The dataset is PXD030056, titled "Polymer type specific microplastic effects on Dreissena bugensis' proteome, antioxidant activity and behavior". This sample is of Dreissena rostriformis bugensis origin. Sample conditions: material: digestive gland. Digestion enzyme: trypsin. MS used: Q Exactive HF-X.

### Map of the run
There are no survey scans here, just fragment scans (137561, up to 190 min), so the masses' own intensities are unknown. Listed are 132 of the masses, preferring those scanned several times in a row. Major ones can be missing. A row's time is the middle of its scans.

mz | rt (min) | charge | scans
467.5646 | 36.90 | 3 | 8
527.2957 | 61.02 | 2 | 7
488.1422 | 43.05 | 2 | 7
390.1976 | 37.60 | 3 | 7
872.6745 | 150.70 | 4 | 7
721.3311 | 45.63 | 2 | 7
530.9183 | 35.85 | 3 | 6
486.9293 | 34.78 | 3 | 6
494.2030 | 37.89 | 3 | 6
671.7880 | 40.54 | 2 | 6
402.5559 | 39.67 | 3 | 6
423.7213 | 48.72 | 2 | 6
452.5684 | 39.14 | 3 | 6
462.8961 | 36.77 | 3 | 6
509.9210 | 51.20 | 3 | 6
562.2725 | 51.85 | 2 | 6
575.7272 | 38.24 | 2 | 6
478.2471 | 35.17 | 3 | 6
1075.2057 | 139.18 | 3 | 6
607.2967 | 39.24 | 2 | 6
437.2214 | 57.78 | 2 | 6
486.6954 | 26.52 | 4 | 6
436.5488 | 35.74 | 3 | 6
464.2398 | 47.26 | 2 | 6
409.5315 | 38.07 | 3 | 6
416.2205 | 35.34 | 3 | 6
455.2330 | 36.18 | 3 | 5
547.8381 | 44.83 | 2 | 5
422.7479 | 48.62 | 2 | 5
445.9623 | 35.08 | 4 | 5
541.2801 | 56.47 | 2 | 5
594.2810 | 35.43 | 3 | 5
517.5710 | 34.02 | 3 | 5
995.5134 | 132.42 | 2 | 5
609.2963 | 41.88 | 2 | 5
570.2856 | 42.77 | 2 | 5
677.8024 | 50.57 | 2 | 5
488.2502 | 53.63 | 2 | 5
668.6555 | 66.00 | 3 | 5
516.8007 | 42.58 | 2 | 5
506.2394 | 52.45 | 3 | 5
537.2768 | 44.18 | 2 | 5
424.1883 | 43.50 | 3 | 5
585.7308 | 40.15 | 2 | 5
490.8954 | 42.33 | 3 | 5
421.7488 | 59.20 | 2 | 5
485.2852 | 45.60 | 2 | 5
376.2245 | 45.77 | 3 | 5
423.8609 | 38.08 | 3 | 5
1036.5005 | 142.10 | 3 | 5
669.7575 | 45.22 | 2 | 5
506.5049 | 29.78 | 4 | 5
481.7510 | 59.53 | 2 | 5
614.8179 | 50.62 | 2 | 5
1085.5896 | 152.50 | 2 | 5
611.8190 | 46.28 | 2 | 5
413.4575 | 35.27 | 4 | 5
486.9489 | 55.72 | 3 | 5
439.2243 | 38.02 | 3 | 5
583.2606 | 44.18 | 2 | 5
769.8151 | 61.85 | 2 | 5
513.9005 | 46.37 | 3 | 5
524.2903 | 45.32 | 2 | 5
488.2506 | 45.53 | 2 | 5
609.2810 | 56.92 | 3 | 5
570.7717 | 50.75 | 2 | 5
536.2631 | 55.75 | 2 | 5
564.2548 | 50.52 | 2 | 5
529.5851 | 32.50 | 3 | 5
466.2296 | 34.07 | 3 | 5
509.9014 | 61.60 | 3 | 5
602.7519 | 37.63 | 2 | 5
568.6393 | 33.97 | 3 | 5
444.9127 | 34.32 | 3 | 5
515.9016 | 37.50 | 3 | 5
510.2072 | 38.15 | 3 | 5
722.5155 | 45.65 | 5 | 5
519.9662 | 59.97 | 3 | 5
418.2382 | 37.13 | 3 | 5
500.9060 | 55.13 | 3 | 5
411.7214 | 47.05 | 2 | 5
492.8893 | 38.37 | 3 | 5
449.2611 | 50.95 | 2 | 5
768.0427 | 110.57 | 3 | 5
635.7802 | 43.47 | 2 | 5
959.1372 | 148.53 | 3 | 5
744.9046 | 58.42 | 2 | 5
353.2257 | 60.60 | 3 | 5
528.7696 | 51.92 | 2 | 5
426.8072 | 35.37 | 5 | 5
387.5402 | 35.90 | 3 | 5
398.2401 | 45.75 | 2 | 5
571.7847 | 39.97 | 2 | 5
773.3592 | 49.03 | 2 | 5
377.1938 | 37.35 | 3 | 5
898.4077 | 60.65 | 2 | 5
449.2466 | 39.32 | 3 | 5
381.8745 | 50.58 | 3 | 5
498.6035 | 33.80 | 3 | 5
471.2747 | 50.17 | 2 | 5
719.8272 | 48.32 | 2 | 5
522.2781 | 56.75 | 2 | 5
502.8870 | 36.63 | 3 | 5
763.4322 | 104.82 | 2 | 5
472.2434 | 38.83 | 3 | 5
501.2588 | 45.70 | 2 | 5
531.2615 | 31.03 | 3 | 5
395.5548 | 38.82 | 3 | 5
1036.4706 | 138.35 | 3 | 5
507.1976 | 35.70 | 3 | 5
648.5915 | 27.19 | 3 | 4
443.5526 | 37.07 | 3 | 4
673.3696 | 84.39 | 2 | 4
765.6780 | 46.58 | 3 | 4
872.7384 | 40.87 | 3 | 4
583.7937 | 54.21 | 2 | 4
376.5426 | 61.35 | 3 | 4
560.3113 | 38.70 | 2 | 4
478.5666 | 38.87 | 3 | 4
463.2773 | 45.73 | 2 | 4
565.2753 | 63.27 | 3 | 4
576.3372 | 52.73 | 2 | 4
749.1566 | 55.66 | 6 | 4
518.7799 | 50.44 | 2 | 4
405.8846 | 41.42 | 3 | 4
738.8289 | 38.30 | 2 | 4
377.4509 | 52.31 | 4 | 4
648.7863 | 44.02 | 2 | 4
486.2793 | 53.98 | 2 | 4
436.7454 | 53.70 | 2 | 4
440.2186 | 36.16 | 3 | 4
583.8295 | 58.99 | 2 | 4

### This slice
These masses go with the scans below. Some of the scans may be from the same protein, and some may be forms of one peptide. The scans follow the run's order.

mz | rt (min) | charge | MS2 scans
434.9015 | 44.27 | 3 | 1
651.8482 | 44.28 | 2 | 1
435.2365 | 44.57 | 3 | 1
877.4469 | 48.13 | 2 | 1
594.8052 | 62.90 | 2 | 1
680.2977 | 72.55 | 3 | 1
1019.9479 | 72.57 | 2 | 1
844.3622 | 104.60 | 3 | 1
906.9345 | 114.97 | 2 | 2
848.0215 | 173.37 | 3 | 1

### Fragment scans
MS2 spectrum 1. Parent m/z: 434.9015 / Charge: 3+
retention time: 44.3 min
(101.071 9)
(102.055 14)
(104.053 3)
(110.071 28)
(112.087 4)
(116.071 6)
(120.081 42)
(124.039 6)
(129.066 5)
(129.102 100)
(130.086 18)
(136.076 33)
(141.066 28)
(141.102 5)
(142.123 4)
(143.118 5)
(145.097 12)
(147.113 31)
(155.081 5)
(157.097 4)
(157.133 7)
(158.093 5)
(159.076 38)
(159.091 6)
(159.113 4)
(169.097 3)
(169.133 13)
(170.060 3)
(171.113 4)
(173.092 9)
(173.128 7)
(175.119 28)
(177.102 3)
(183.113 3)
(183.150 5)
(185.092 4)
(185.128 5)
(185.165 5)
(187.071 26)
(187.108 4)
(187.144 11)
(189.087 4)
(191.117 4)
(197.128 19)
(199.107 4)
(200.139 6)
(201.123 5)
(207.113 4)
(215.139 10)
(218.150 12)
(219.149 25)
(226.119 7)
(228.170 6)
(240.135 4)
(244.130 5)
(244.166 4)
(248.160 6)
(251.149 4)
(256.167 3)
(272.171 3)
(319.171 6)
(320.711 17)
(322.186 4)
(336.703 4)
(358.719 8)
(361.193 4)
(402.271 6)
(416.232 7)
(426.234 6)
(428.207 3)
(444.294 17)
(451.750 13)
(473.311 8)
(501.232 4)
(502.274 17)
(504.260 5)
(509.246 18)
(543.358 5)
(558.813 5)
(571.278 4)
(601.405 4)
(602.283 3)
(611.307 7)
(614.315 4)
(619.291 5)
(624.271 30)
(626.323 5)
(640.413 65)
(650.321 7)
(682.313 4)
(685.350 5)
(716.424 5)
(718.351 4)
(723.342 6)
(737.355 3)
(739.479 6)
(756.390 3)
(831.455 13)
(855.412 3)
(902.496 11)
ID: GELTADDKAALAK
Probability correct: 0.99
Protein: J domain-containing protein (DPMN_184562, A0A9D4DJU5, Dreissena polymorpha)
Explained peaks: 102.06 is imm E, 129.10 is y(1)-H2O+, 130.09 is y(1)-NH3+, 147.11 is y(1)+, 159.08 is a(2)+, 187.07 is b(2)+, 200.14 is y(2)-H2O+, 201.12 is y(2)-NH3+, 218.15 is y(2)+, 256.17 is int(AAL), 358.72 is y(7)++, 402.27 is y(4)+, 416.23 is y(8)++, 451.75 is y(9)++, 473.31 is y(5)+, 502.27 is y(10)++, 558.81 is y(11)++, 601.41 is y(6)+, 716.42 is y(7)+, 831.46 is y(8)+, 902.50 is y(9)+

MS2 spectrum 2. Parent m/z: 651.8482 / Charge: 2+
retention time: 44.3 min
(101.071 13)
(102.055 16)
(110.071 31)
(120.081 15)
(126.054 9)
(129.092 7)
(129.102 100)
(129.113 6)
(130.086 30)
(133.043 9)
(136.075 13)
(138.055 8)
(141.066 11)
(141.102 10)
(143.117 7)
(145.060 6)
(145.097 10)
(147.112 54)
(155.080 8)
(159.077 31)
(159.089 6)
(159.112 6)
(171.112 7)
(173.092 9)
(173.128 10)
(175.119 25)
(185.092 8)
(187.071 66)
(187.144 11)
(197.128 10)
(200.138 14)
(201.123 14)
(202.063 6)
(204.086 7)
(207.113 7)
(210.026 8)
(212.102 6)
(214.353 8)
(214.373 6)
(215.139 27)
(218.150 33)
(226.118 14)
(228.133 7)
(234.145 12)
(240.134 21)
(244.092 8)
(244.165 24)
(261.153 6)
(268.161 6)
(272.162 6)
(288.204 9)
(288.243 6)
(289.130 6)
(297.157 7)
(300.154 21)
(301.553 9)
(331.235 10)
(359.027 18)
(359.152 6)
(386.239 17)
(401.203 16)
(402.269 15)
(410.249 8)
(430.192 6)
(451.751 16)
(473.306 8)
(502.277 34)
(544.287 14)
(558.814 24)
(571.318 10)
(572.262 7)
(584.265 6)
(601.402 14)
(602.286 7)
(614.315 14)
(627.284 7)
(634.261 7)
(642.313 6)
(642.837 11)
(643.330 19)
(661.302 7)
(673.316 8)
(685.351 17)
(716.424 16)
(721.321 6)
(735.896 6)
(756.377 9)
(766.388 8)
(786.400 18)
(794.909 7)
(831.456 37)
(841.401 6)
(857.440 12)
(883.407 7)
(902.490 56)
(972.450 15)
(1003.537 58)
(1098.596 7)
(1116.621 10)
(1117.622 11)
Same neutral mass as scan 1, at another charge and at about the same time. The peaks in common include that scan's y(5)+, y(6)+, y(7)+, y(8)+, y(9)+, y(9)++, y(10)++ and y(11)++.
ID: GELTADDKAALAK
Probability correct: 0.99
Protein: J domain-containing protein (DPMN_184562, A0A9D4DJU5, Dreissena polymorpha)
Explained peaks: 102.06 is imm E, 129.10 is y(1)-H2O+, 130.09 is y(1)-NH3+, 145.10 is int(TA-CO), 147.11 is y(1)+, 155.08 is int(TA-H2O), 159.08 is a(2)+, 173.09 is int(TA), 187.07 is b(2)+, 187.14 is int(LT-CO), 197.13 is int(LT-H2O), 200.14 is y(2)-H2O+, 201.12 is y(2)-NH3+, 215.14 is int(LT), 218.15 is y(2)+, 272.16 is a(3)+, 300.15 is b(3)+, 331.24 is y(3)+, 359.15 is int(DDK), 401.20 is b(4)+, 402.27 is y(4)+, 430.19 is int(ADDK), 451.75 is y(9)++, 473.31 is y(5)+, 502.28 is y(10)++, 558.81 is y(11)++, 601.40 is y(6)+, 642.84 is prec-H2O++, 643.33 is prec-NH3++, 716.42 is y(7)+, 831.46 is y(8)+, 883.41 is b(9)-H2O+, 902.49 is y(9)+, 972.45 is b(10)+, 1003.54 is y(10)+, 1116.62 is y(11)+, 1117.62 is y(11)+ isotope

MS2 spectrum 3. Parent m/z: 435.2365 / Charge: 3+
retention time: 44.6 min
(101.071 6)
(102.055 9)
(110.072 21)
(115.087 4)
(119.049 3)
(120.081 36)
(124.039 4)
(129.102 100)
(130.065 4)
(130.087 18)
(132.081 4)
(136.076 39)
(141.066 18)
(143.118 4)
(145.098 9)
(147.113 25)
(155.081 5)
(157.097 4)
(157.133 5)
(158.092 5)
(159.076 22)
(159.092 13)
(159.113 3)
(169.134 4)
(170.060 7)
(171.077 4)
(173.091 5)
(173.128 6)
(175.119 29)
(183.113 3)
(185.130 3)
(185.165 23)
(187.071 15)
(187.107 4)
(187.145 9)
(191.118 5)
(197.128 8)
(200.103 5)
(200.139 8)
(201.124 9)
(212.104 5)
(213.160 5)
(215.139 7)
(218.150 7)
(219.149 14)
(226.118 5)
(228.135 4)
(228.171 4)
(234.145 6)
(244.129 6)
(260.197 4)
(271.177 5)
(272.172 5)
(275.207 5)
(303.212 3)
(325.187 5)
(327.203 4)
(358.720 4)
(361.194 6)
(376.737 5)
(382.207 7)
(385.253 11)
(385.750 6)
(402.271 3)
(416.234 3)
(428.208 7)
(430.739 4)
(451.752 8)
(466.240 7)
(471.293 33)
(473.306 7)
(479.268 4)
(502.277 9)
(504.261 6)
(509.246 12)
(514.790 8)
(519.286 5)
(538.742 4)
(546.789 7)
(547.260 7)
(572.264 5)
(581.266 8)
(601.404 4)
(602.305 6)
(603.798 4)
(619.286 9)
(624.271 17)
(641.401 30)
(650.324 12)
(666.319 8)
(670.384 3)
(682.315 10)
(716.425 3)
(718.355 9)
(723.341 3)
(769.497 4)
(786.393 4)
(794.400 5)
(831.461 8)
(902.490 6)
ID: GELTADDKAALAK as its M+1 isotope
Probability correct: 0.99
Protein: J domain-containing protein (DPMN_184562, A0A9D4DJU5, Dreissena polymorpha)
Explained peaks: 102.06 is imm E, 129.10 is y(1)-H2O+, 130.09 is y(1)-NH3+, 147.11 is y(1)+, 159.08 is a(2)+, 187.07 is b(2)+, 200.14 is y(2)-H2O+, 201.12 is y(2)-NH3+, 218.15 is y(2)+, 358.72 is y(7)++, 402.27 is y(4)+, 416.23 is y(8)++, 451.75 is y(9)++, 473.31 is y(5)+, 502.28 is y(10)++, 601.40 is y(6)+, 716.43 is y(7)+, 831.46 is y(8)+, 902.49 is y(9)+

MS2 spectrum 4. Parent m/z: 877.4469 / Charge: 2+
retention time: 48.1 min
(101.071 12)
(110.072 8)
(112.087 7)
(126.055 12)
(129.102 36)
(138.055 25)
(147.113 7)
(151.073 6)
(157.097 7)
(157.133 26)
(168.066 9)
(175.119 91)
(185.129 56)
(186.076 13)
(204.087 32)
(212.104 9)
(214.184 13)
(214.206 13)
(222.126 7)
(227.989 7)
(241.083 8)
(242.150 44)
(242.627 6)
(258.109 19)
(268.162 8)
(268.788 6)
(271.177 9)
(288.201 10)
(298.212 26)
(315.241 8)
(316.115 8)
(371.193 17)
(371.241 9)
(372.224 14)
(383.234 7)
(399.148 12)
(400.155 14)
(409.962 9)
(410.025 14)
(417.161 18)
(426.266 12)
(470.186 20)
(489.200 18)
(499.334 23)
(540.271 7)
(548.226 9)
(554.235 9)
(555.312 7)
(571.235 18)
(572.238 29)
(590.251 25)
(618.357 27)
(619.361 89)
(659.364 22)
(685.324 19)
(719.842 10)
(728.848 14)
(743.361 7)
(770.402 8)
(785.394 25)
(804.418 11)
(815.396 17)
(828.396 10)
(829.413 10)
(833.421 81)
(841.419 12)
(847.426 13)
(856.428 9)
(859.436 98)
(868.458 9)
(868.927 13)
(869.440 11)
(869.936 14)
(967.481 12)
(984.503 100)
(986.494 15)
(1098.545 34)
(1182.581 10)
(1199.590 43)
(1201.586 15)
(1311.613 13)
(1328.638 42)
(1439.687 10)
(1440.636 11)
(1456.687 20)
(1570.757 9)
ID: no reliable match

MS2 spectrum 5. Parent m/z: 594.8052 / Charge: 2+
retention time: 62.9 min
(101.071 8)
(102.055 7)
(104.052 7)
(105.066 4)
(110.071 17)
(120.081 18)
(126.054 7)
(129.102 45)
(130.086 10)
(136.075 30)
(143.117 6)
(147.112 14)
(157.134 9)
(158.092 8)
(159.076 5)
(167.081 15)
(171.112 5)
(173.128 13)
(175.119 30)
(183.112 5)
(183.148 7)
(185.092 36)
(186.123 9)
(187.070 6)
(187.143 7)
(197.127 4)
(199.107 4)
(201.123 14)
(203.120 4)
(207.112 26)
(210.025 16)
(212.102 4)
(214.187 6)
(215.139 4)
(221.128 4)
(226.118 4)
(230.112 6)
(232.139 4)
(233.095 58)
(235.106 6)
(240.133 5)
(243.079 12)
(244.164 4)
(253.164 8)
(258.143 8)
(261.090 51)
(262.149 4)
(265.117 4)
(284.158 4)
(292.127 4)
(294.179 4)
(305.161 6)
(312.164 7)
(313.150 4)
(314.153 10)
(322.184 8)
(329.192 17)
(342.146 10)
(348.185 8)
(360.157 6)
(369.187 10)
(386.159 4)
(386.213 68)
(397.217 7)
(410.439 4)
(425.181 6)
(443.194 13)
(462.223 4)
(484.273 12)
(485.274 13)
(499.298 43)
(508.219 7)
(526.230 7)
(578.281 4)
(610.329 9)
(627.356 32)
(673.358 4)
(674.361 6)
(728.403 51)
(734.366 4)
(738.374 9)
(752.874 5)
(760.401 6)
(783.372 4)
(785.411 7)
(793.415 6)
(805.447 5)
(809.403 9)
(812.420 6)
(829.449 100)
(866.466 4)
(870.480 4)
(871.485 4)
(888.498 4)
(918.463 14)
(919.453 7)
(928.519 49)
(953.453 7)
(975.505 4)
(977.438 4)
ID: EMVTTQLGPGR
Probability correct: 0.99
Protein: J domain-containing protein (DPMN_184562, A0A9D4DJU5, Dreissena polymorpha)
Explained peaks: 101.07 is imm Q, 102.06 is a(1)+, 104.05 is imm M, 143.12 is int(LG-CO), 158.09 is y(1)-NH3+, 171.11 is int(LG), 173.13 is int(VT-CO), 175.12 is y(1)+, 183.11 is int(VT-H2O), 201.12 is int(VT), 212.10 is int(GPG), 230.11 is int(TQ), 232.14 is y(2)+, 233.10 is a(2)+, 243.08 is b(2)-H2O+, 261.09 is b(2)+, 312.16 is y(3)-NH3+, 329.19 is y(3)+, 342.15 is b(3)-H2O+, 360.16 is b(3)+, 369.19 is y(4)-NH3+, 386.21 is y(4)+, 443.19 is b(4)-H2O+, 499.30 is y(5)+, 610.33 is y(6)-NH3+, 627.36 is y(6)+, 728.40 is y(7)+, 812.42 is y(8)-NH3+, 829.45 is y(8)+, 928.52 is y(9)+

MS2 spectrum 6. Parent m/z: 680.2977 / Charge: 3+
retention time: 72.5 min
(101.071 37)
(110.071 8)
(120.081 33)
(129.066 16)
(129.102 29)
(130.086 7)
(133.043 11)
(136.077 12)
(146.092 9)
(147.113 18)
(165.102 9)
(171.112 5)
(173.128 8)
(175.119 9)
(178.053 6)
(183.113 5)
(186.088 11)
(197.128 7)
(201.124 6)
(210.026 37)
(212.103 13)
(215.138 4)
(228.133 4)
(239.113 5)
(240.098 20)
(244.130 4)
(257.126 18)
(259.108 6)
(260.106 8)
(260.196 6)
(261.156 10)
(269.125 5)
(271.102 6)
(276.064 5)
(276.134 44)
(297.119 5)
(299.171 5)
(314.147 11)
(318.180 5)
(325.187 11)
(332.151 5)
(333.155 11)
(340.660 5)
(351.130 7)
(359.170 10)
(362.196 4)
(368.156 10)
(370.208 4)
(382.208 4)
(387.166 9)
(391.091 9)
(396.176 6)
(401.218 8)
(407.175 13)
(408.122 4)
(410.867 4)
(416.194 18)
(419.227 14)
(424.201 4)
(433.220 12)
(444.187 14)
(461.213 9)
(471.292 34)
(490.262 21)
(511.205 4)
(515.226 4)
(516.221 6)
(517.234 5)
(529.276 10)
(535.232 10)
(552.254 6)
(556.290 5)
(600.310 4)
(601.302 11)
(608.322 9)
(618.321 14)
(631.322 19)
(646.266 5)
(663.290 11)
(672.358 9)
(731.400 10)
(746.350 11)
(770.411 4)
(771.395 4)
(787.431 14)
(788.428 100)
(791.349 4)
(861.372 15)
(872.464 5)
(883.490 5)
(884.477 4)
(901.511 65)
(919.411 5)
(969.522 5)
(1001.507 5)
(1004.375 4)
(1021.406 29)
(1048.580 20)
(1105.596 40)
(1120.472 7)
ID: FQMQQQQVC[+57.0215]DDC[+57.0215]PNIK
Probability correct: 0.99
Protein: J domain-containing protein (DPMN_184562, A0A9D4DJU5, Dreissena polymorpha)
Explained peaks: 101.07 is imm Q, 120.08 is imm F, 129.10 is y(1)-H2O+, 130.09 is y(1)-NH3+, 133.04 is imm C(cam), 147.11 is y(1)+, 259.11 is b(2)-NH3+, 260.20 is y(2)+, 276.13 is b(2)+, 325.19 is int(PNI), 391.09 is int(C[+57.0215]DD), 407.18 is b(3)+, 471.29 is y(4)+, 511.21 is y(8)++, 516.22 is int(QMQQ), 535.23 is b(4)+, 631.32 is y(5)+, 646.27 is b(5)-NH3+, 663.29 is b(5)+, 746.35 is y(6)+, 791.35 is b(6)+, 861.37 is y(7)+, 919.41 is b(7)+, 1004.38 is y(8)-NH3+, 1021.41 is y(8)+, 1120.47 is y(9)+

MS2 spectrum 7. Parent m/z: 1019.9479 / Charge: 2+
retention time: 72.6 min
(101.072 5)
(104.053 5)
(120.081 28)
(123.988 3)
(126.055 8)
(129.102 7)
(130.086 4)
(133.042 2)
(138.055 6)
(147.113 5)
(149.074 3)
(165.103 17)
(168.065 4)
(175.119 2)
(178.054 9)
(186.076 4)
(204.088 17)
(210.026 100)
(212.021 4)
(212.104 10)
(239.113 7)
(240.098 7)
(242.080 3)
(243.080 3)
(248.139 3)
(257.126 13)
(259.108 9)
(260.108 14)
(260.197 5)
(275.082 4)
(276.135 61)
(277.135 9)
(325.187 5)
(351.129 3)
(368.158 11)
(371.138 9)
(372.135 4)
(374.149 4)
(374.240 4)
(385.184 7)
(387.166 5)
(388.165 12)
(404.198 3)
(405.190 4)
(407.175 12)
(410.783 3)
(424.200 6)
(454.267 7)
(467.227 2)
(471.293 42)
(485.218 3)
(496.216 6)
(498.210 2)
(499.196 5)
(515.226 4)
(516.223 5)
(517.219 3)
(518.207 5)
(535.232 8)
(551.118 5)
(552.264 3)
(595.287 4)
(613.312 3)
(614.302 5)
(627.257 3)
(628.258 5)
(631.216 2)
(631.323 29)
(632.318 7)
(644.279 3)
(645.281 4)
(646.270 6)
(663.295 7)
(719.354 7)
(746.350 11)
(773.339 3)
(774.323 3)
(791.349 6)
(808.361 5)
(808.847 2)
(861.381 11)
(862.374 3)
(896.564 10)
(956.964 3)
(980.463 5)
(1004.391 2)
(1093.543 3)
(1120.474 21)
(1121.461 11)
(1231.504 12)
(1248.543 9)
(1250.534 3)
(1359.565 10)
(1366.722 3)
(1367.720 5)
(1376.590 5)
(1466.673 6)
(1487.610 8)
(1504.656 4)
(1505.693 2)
The same neutral mass as scan 6, in a different charge state and at about the same time. Shared peaks include scan 6's b(6)+, y(1)+, y(2)+, y(4)+, y(5)+, y(6)+, y(7)+ and y(9)+.
ID: FQMQQQQVC[+57.0215]DDC[+57.0215]PNIK
Probability correct: 0.90
Protein: J domain-containing protein (DPMN_184562, A0A9D4DJU5, Dreissena polymorpha)
Explained peaks: 101.07 is imm Q, 104.05 is imm M, 120.08 is imm F, 129.10 is y(1)-H2O+, 130.09 is y(1)-NH3+, 133.04 is imm C(cam), 147.11 is y(1)+, 212.10 is int(PN), 248.14 is a(2)+, 257.13 is int(QQ), 259.11 is b(2)-NH3+, 260.11 is int(QM), 260.20 is y(2)+, 276.14 is b(2)+, 325.19 is int(PNI), 372.14 is int(C[+57.0215]PN), 374.24 is y(3)+, 385.18 is int(QQQ), 388.17 is int(QMQ), 407.18 is b(3)+, 454.27 is y(4)-NH3+, 471.29 is y(4)+, 485.22 is int(C[+57.0215]PNI), 516.22 is int(QMQQ), 517.22 is b(4)-H2O+, 518.21 is b(4)-NH3+, 535.23 is b(4)+, 614.30 is y(5)-NH3+, 631.32 is y(5)+, 645.28 is b(5)-H2O+, 646.27 is b(5)-NH3+, 663.30 is b(5)+, 746.35 is y(6)+, 773.34 is b(6)-H2O+, 774.32 is b(6)-NH3+, 791.35 is b(6)+, 861.38 is y(7)+, 1120.47 is y(9)+, 1231.50 is y(10)-NH3+, 1248.54 is y(10)+, 1359.57 is y(11)-NH3+, 1376.59 is y(11)+, 1504.66 is y(12)+

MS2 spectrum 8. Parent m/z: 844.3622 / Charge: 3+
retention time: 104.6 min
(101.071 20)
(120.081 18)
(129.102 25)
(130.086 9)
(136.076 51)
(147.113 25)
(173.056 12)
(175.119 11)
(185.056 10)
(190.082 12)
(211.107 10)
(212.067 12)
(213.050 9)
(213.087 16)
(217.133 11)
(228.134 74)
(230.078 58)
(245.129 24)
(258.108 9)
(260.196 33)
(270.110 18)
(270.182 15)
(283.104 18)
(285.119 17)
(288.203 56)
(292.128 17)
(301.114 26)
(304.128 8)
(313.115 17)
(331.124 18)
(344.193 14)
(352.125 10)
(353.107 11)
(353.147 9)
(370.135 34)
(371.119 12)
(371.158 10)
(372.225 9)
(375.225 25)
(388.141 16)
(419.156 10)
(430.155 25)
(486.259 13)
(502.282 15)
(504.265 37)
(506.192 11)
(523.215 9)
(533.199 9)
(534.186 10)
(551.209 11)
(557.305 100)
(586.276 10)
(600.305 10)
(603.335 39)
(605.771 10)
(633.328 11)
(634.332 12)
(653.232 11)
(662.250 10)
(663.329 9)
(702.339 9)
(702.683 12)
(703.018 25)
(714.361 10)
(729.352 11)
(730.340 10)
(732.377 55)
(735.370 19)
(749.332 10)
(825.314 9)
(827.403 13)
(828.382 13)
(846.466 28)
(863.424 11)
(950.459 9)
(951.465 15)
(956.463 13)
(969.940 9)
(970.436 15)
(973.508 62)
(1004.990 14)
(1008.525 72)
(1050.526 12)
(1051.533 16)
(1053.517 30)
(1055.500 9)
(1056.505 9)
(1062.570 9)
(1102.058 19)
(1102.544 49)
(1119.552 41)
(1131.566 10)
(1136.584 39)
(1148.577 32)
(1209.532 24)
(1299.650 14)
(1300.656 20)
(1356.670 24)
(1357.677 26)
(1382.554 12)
ID: DGQEYPFVAEGEPHMDGDPGDLR
Probability correct: 0.90
Protein: J domain-containing protein (DPMN_184562, A0A9D4DJU5, Dreissena polymorpha)
Explained peaks: 101.07 is imm Q, 120.08 is imm F, 136.08 is imm Y, 173.06 is b(2)+, 175.12 is y(1)+, 283.10 is b(3)-H2O+, 288.20 is y(2)+, 301.11 is b(3)+, 430.16 is b(4)+, 557.31 is y(5)+, 729.35 is y(7)+, 969.94 is y(18)++, 970.44 is y(18)++ isotope, 1209.53 is y(11)+

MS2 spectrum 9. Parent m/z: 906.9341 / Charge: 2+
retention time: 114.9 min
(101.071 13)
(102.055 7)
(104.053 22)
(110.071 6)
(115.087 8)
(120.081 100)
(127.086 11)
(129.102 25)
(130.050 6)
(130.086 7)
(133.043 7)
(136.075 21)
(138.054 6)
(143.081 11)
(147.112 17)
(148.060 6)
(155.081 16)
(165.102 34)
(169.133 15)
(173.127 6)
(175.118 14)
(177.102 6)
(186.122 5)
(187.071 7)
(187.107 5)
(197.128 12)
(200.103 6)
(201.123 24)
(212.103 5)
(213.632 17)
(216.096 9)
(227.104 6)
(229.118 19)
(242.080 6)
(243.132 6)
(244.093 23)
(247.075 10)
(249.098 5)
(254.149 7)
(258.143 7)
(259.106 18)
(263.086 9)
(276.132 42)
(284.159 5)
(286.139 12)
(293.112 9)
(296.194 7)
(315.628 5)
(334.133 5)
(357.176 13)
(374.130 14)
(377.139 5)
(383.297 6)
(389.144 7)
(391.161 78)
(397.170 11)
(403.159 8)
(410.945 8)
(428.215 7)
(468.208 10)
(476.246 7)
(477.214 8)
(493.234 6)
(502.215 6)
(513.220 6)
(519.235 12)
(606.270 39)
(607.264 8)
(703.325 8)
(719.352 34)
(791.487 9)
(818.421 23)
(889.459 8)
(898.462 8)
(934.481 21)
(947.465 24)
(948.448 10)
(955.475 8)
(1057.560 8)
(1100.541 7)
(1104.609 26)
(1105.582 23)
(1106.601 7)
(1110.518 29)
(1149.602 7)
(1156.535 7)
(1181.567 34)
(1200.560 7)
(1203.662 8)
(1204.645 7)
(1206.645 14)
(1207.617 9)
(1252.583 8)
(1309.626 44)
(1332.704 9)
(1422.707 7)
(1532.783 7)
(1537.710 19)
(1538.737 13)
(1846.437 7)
ID: unidentified

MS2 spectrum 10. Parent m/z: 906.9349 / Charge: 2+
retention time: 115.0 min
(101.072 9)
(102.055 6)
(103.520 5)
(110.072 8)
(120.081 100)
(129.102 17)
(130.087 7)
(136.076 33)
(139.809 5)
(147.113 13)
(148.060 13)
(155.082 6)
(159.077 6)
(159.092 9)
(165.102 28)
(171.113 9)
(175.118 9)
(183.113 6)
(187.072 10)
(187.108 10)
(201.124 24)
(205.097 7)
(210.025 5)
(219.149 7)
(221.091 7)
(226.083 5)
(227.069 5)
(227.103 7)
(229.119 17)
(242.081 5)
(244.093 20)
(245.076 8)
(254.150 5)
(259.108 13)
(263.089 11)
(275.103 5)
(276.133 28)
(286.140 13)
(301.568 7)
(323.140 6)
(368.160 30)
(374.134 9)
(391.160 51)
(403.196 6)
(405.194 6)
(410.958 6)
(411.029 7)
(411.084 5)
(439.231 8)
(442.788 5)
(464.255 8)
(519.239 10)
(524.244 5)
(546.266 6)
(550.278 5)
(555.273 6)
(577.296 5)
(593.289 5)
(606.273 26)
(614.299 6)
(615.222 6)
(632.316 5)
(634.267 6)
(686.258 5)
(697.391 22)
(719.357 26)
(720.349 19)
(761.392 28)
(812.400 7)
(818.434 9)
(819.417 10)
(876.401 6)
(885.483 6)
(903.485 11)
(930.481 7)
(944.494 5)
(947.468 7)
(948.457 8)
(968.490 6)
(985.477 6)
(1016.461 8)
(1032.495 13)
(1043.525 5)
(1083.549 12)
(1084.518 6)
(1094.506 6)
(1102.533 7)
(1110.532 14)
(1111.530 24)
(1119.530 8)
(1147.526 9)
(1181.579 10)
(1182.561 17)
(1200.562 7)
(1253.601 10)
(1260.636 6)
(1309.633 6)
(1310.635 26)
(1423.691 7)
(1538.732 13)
ID: FQDLGAAYEVLSNED[+14.0157]K
Probability correct: 0.55
Alternatives: FQDLGAAYEVLSNE[+14.0157]DK [0.35]
Same sequence; the site is what is uncertain.
Protein: J domain-containing protein (DPMN_184562, A0A9D4DJU5, Dreissena polymorpha)
Explained peaks under the best match: 101.07 is imm Q, 102.06 is imm E, 120.08 is imm F, 129.10 is y(1)-H2O+, 130.09 is y(1)-NH3+, 136.08 is imm Y, 147.11 is y(1)+, 259.11 is b(2)-NH3+, 276.13 is b(2)+, 286.14 is int(DLG), 374.13 is b(3)-NH3+, 391.16 is b(3)+, 405.19 is y(3)+, 519.24 is y(4)+, 606.27 is y(5)+, 614.30 is b(6)-H2O+, 632.32 is b(6)+, 719.36 is y(6)+, 818.43 is y(7)+, 947.47 is y(8)+, 1094.51 is b(10)+, 1110.53 is y(9)+, 1181.58 is y(10)+, 1309.63 is y(12)+

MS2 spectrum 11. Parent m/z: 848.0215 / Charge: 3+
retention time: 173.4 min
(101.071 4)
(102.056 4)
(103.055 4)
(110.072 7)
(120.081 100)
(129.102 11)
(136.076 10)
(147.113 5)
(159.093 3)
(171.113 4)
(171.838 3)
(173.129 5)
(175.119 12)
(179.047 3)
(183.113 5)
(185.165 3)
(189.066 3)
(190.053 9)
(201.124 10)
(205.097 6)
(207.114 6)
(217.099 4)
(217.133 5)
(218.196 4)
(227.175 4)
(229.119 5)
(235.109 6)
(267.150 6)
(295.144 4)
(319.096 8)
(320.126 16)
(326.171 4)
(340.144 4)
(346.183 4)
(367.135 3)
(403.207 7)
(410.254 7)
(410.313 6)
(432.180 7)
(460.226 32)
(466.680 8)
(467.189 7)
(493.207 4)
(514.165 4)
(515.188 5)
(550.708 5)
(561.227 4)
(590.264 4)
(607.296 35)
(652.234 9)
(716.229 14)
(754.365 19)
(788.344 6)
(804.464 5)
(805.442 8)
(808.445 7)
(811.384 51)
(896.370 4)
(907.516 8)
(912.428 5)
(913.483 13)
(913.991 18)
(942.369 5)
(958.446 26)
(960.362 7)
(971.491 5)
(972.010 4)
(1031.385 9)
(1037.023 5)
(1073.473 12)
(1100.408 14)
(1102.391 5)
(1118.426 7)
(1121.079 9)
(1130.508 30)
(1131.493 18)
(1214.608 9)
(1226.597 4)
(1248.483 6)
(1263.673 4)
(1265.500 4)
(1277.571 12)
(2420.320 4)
ID: SDM[+15.9949]GGHDPFASFFGDFGFGFGGGGR
Probability correct: 0.98
Protein: J domain-containing protein (DPMN_184562, A0A9D4DJU5, Dreissena polymorpha)
Explained peaks: 110.07 is imm H, 120.08 is imm F, 175.12 is y(1)+, 205.10 is int(FG), 207.11 is int(SF-CO), 217.10 is int(SF-H2O), 235.11 is int(SF), 267.15 is int(FF-CO), 295.14 is int(FF), 320.13 is int(FGD), 346.18 is y(4)+, 367.14 is int(GGHD), 403.21 is y(5)+, 467.19 is int(FFGD), 550.71 is b(11)-H2O++, 590.26 is y(7)-NH3+, 607.30 is y(7)+, 652.23 is b(7)-CH4SO+, 716.23 is b(7)+, 754.37 is y(8)+, 811.38 is y(9)+, 958.45 is y(10)+, 960.36 is b(9)+, 1031.39 is b(10)+, 1073.47 is y(11)+, 1100.41 is b(11)-H2O+, 1118.43 is b(11)+, 1130.51 is y(12)+, 1265.50 is b(12)+, 1277.57 is y(13)+

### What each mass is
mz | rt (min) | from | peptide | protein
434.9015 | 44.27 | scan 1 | GELTADDKAALAK | J domain-containing protein (A0A9D4DJU5)
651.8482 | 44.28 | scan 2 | GELTADDKAALAK | J domain-containing protein (A0A9D4DJU5)
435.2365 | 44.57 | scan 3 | GELTADDKAALAK as its M+1 isotope | J domain-containing protein (A0A9D4DJU5)
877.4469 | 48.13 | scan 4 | no label | -
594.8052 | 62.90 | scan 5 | EMVTTQLGPGR | J domain-containing protein (A0A9D4DJU5)
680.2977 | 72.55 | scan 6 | FQMQQQQVC[+57.0215]DDC[+57.0215]PNIK | J domain-containing protein (A0A9D4DJU5)
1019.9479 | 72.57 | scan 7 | FQMQQQQVC[+57.0215]DDC[+57.0215]PNIK | J domain-containing protein (A0A9D4DJU5)
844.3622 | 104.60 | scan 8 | DGQEYPFVAEGEPHMDGDPGDLR | J domain-containing protein (A0A9D4DJU5)
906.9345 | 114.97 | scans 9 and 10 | FQDLGAAYEVLSNED[+14.0157]K (site uncertain) | J domain-containing protein (A0A9D4DJU5)
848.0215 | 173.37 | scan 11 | SDM[+15.9949]GGHDPFASFFGDFGFGFGGGGR | J domain-containing protein (A0A9D4DJU5)

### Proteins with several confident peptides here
- Scans 1, 2, 3, 5, 6, 7, 8, 10 and 11: 6 peptides of J domain-containing protein (DPMN_184562, A0A9D4DJU5, Dreissena polymorpha). These scans cover residues 68-83, 98-122, 174-200, 218-240 and 329-341 of its 411 residues.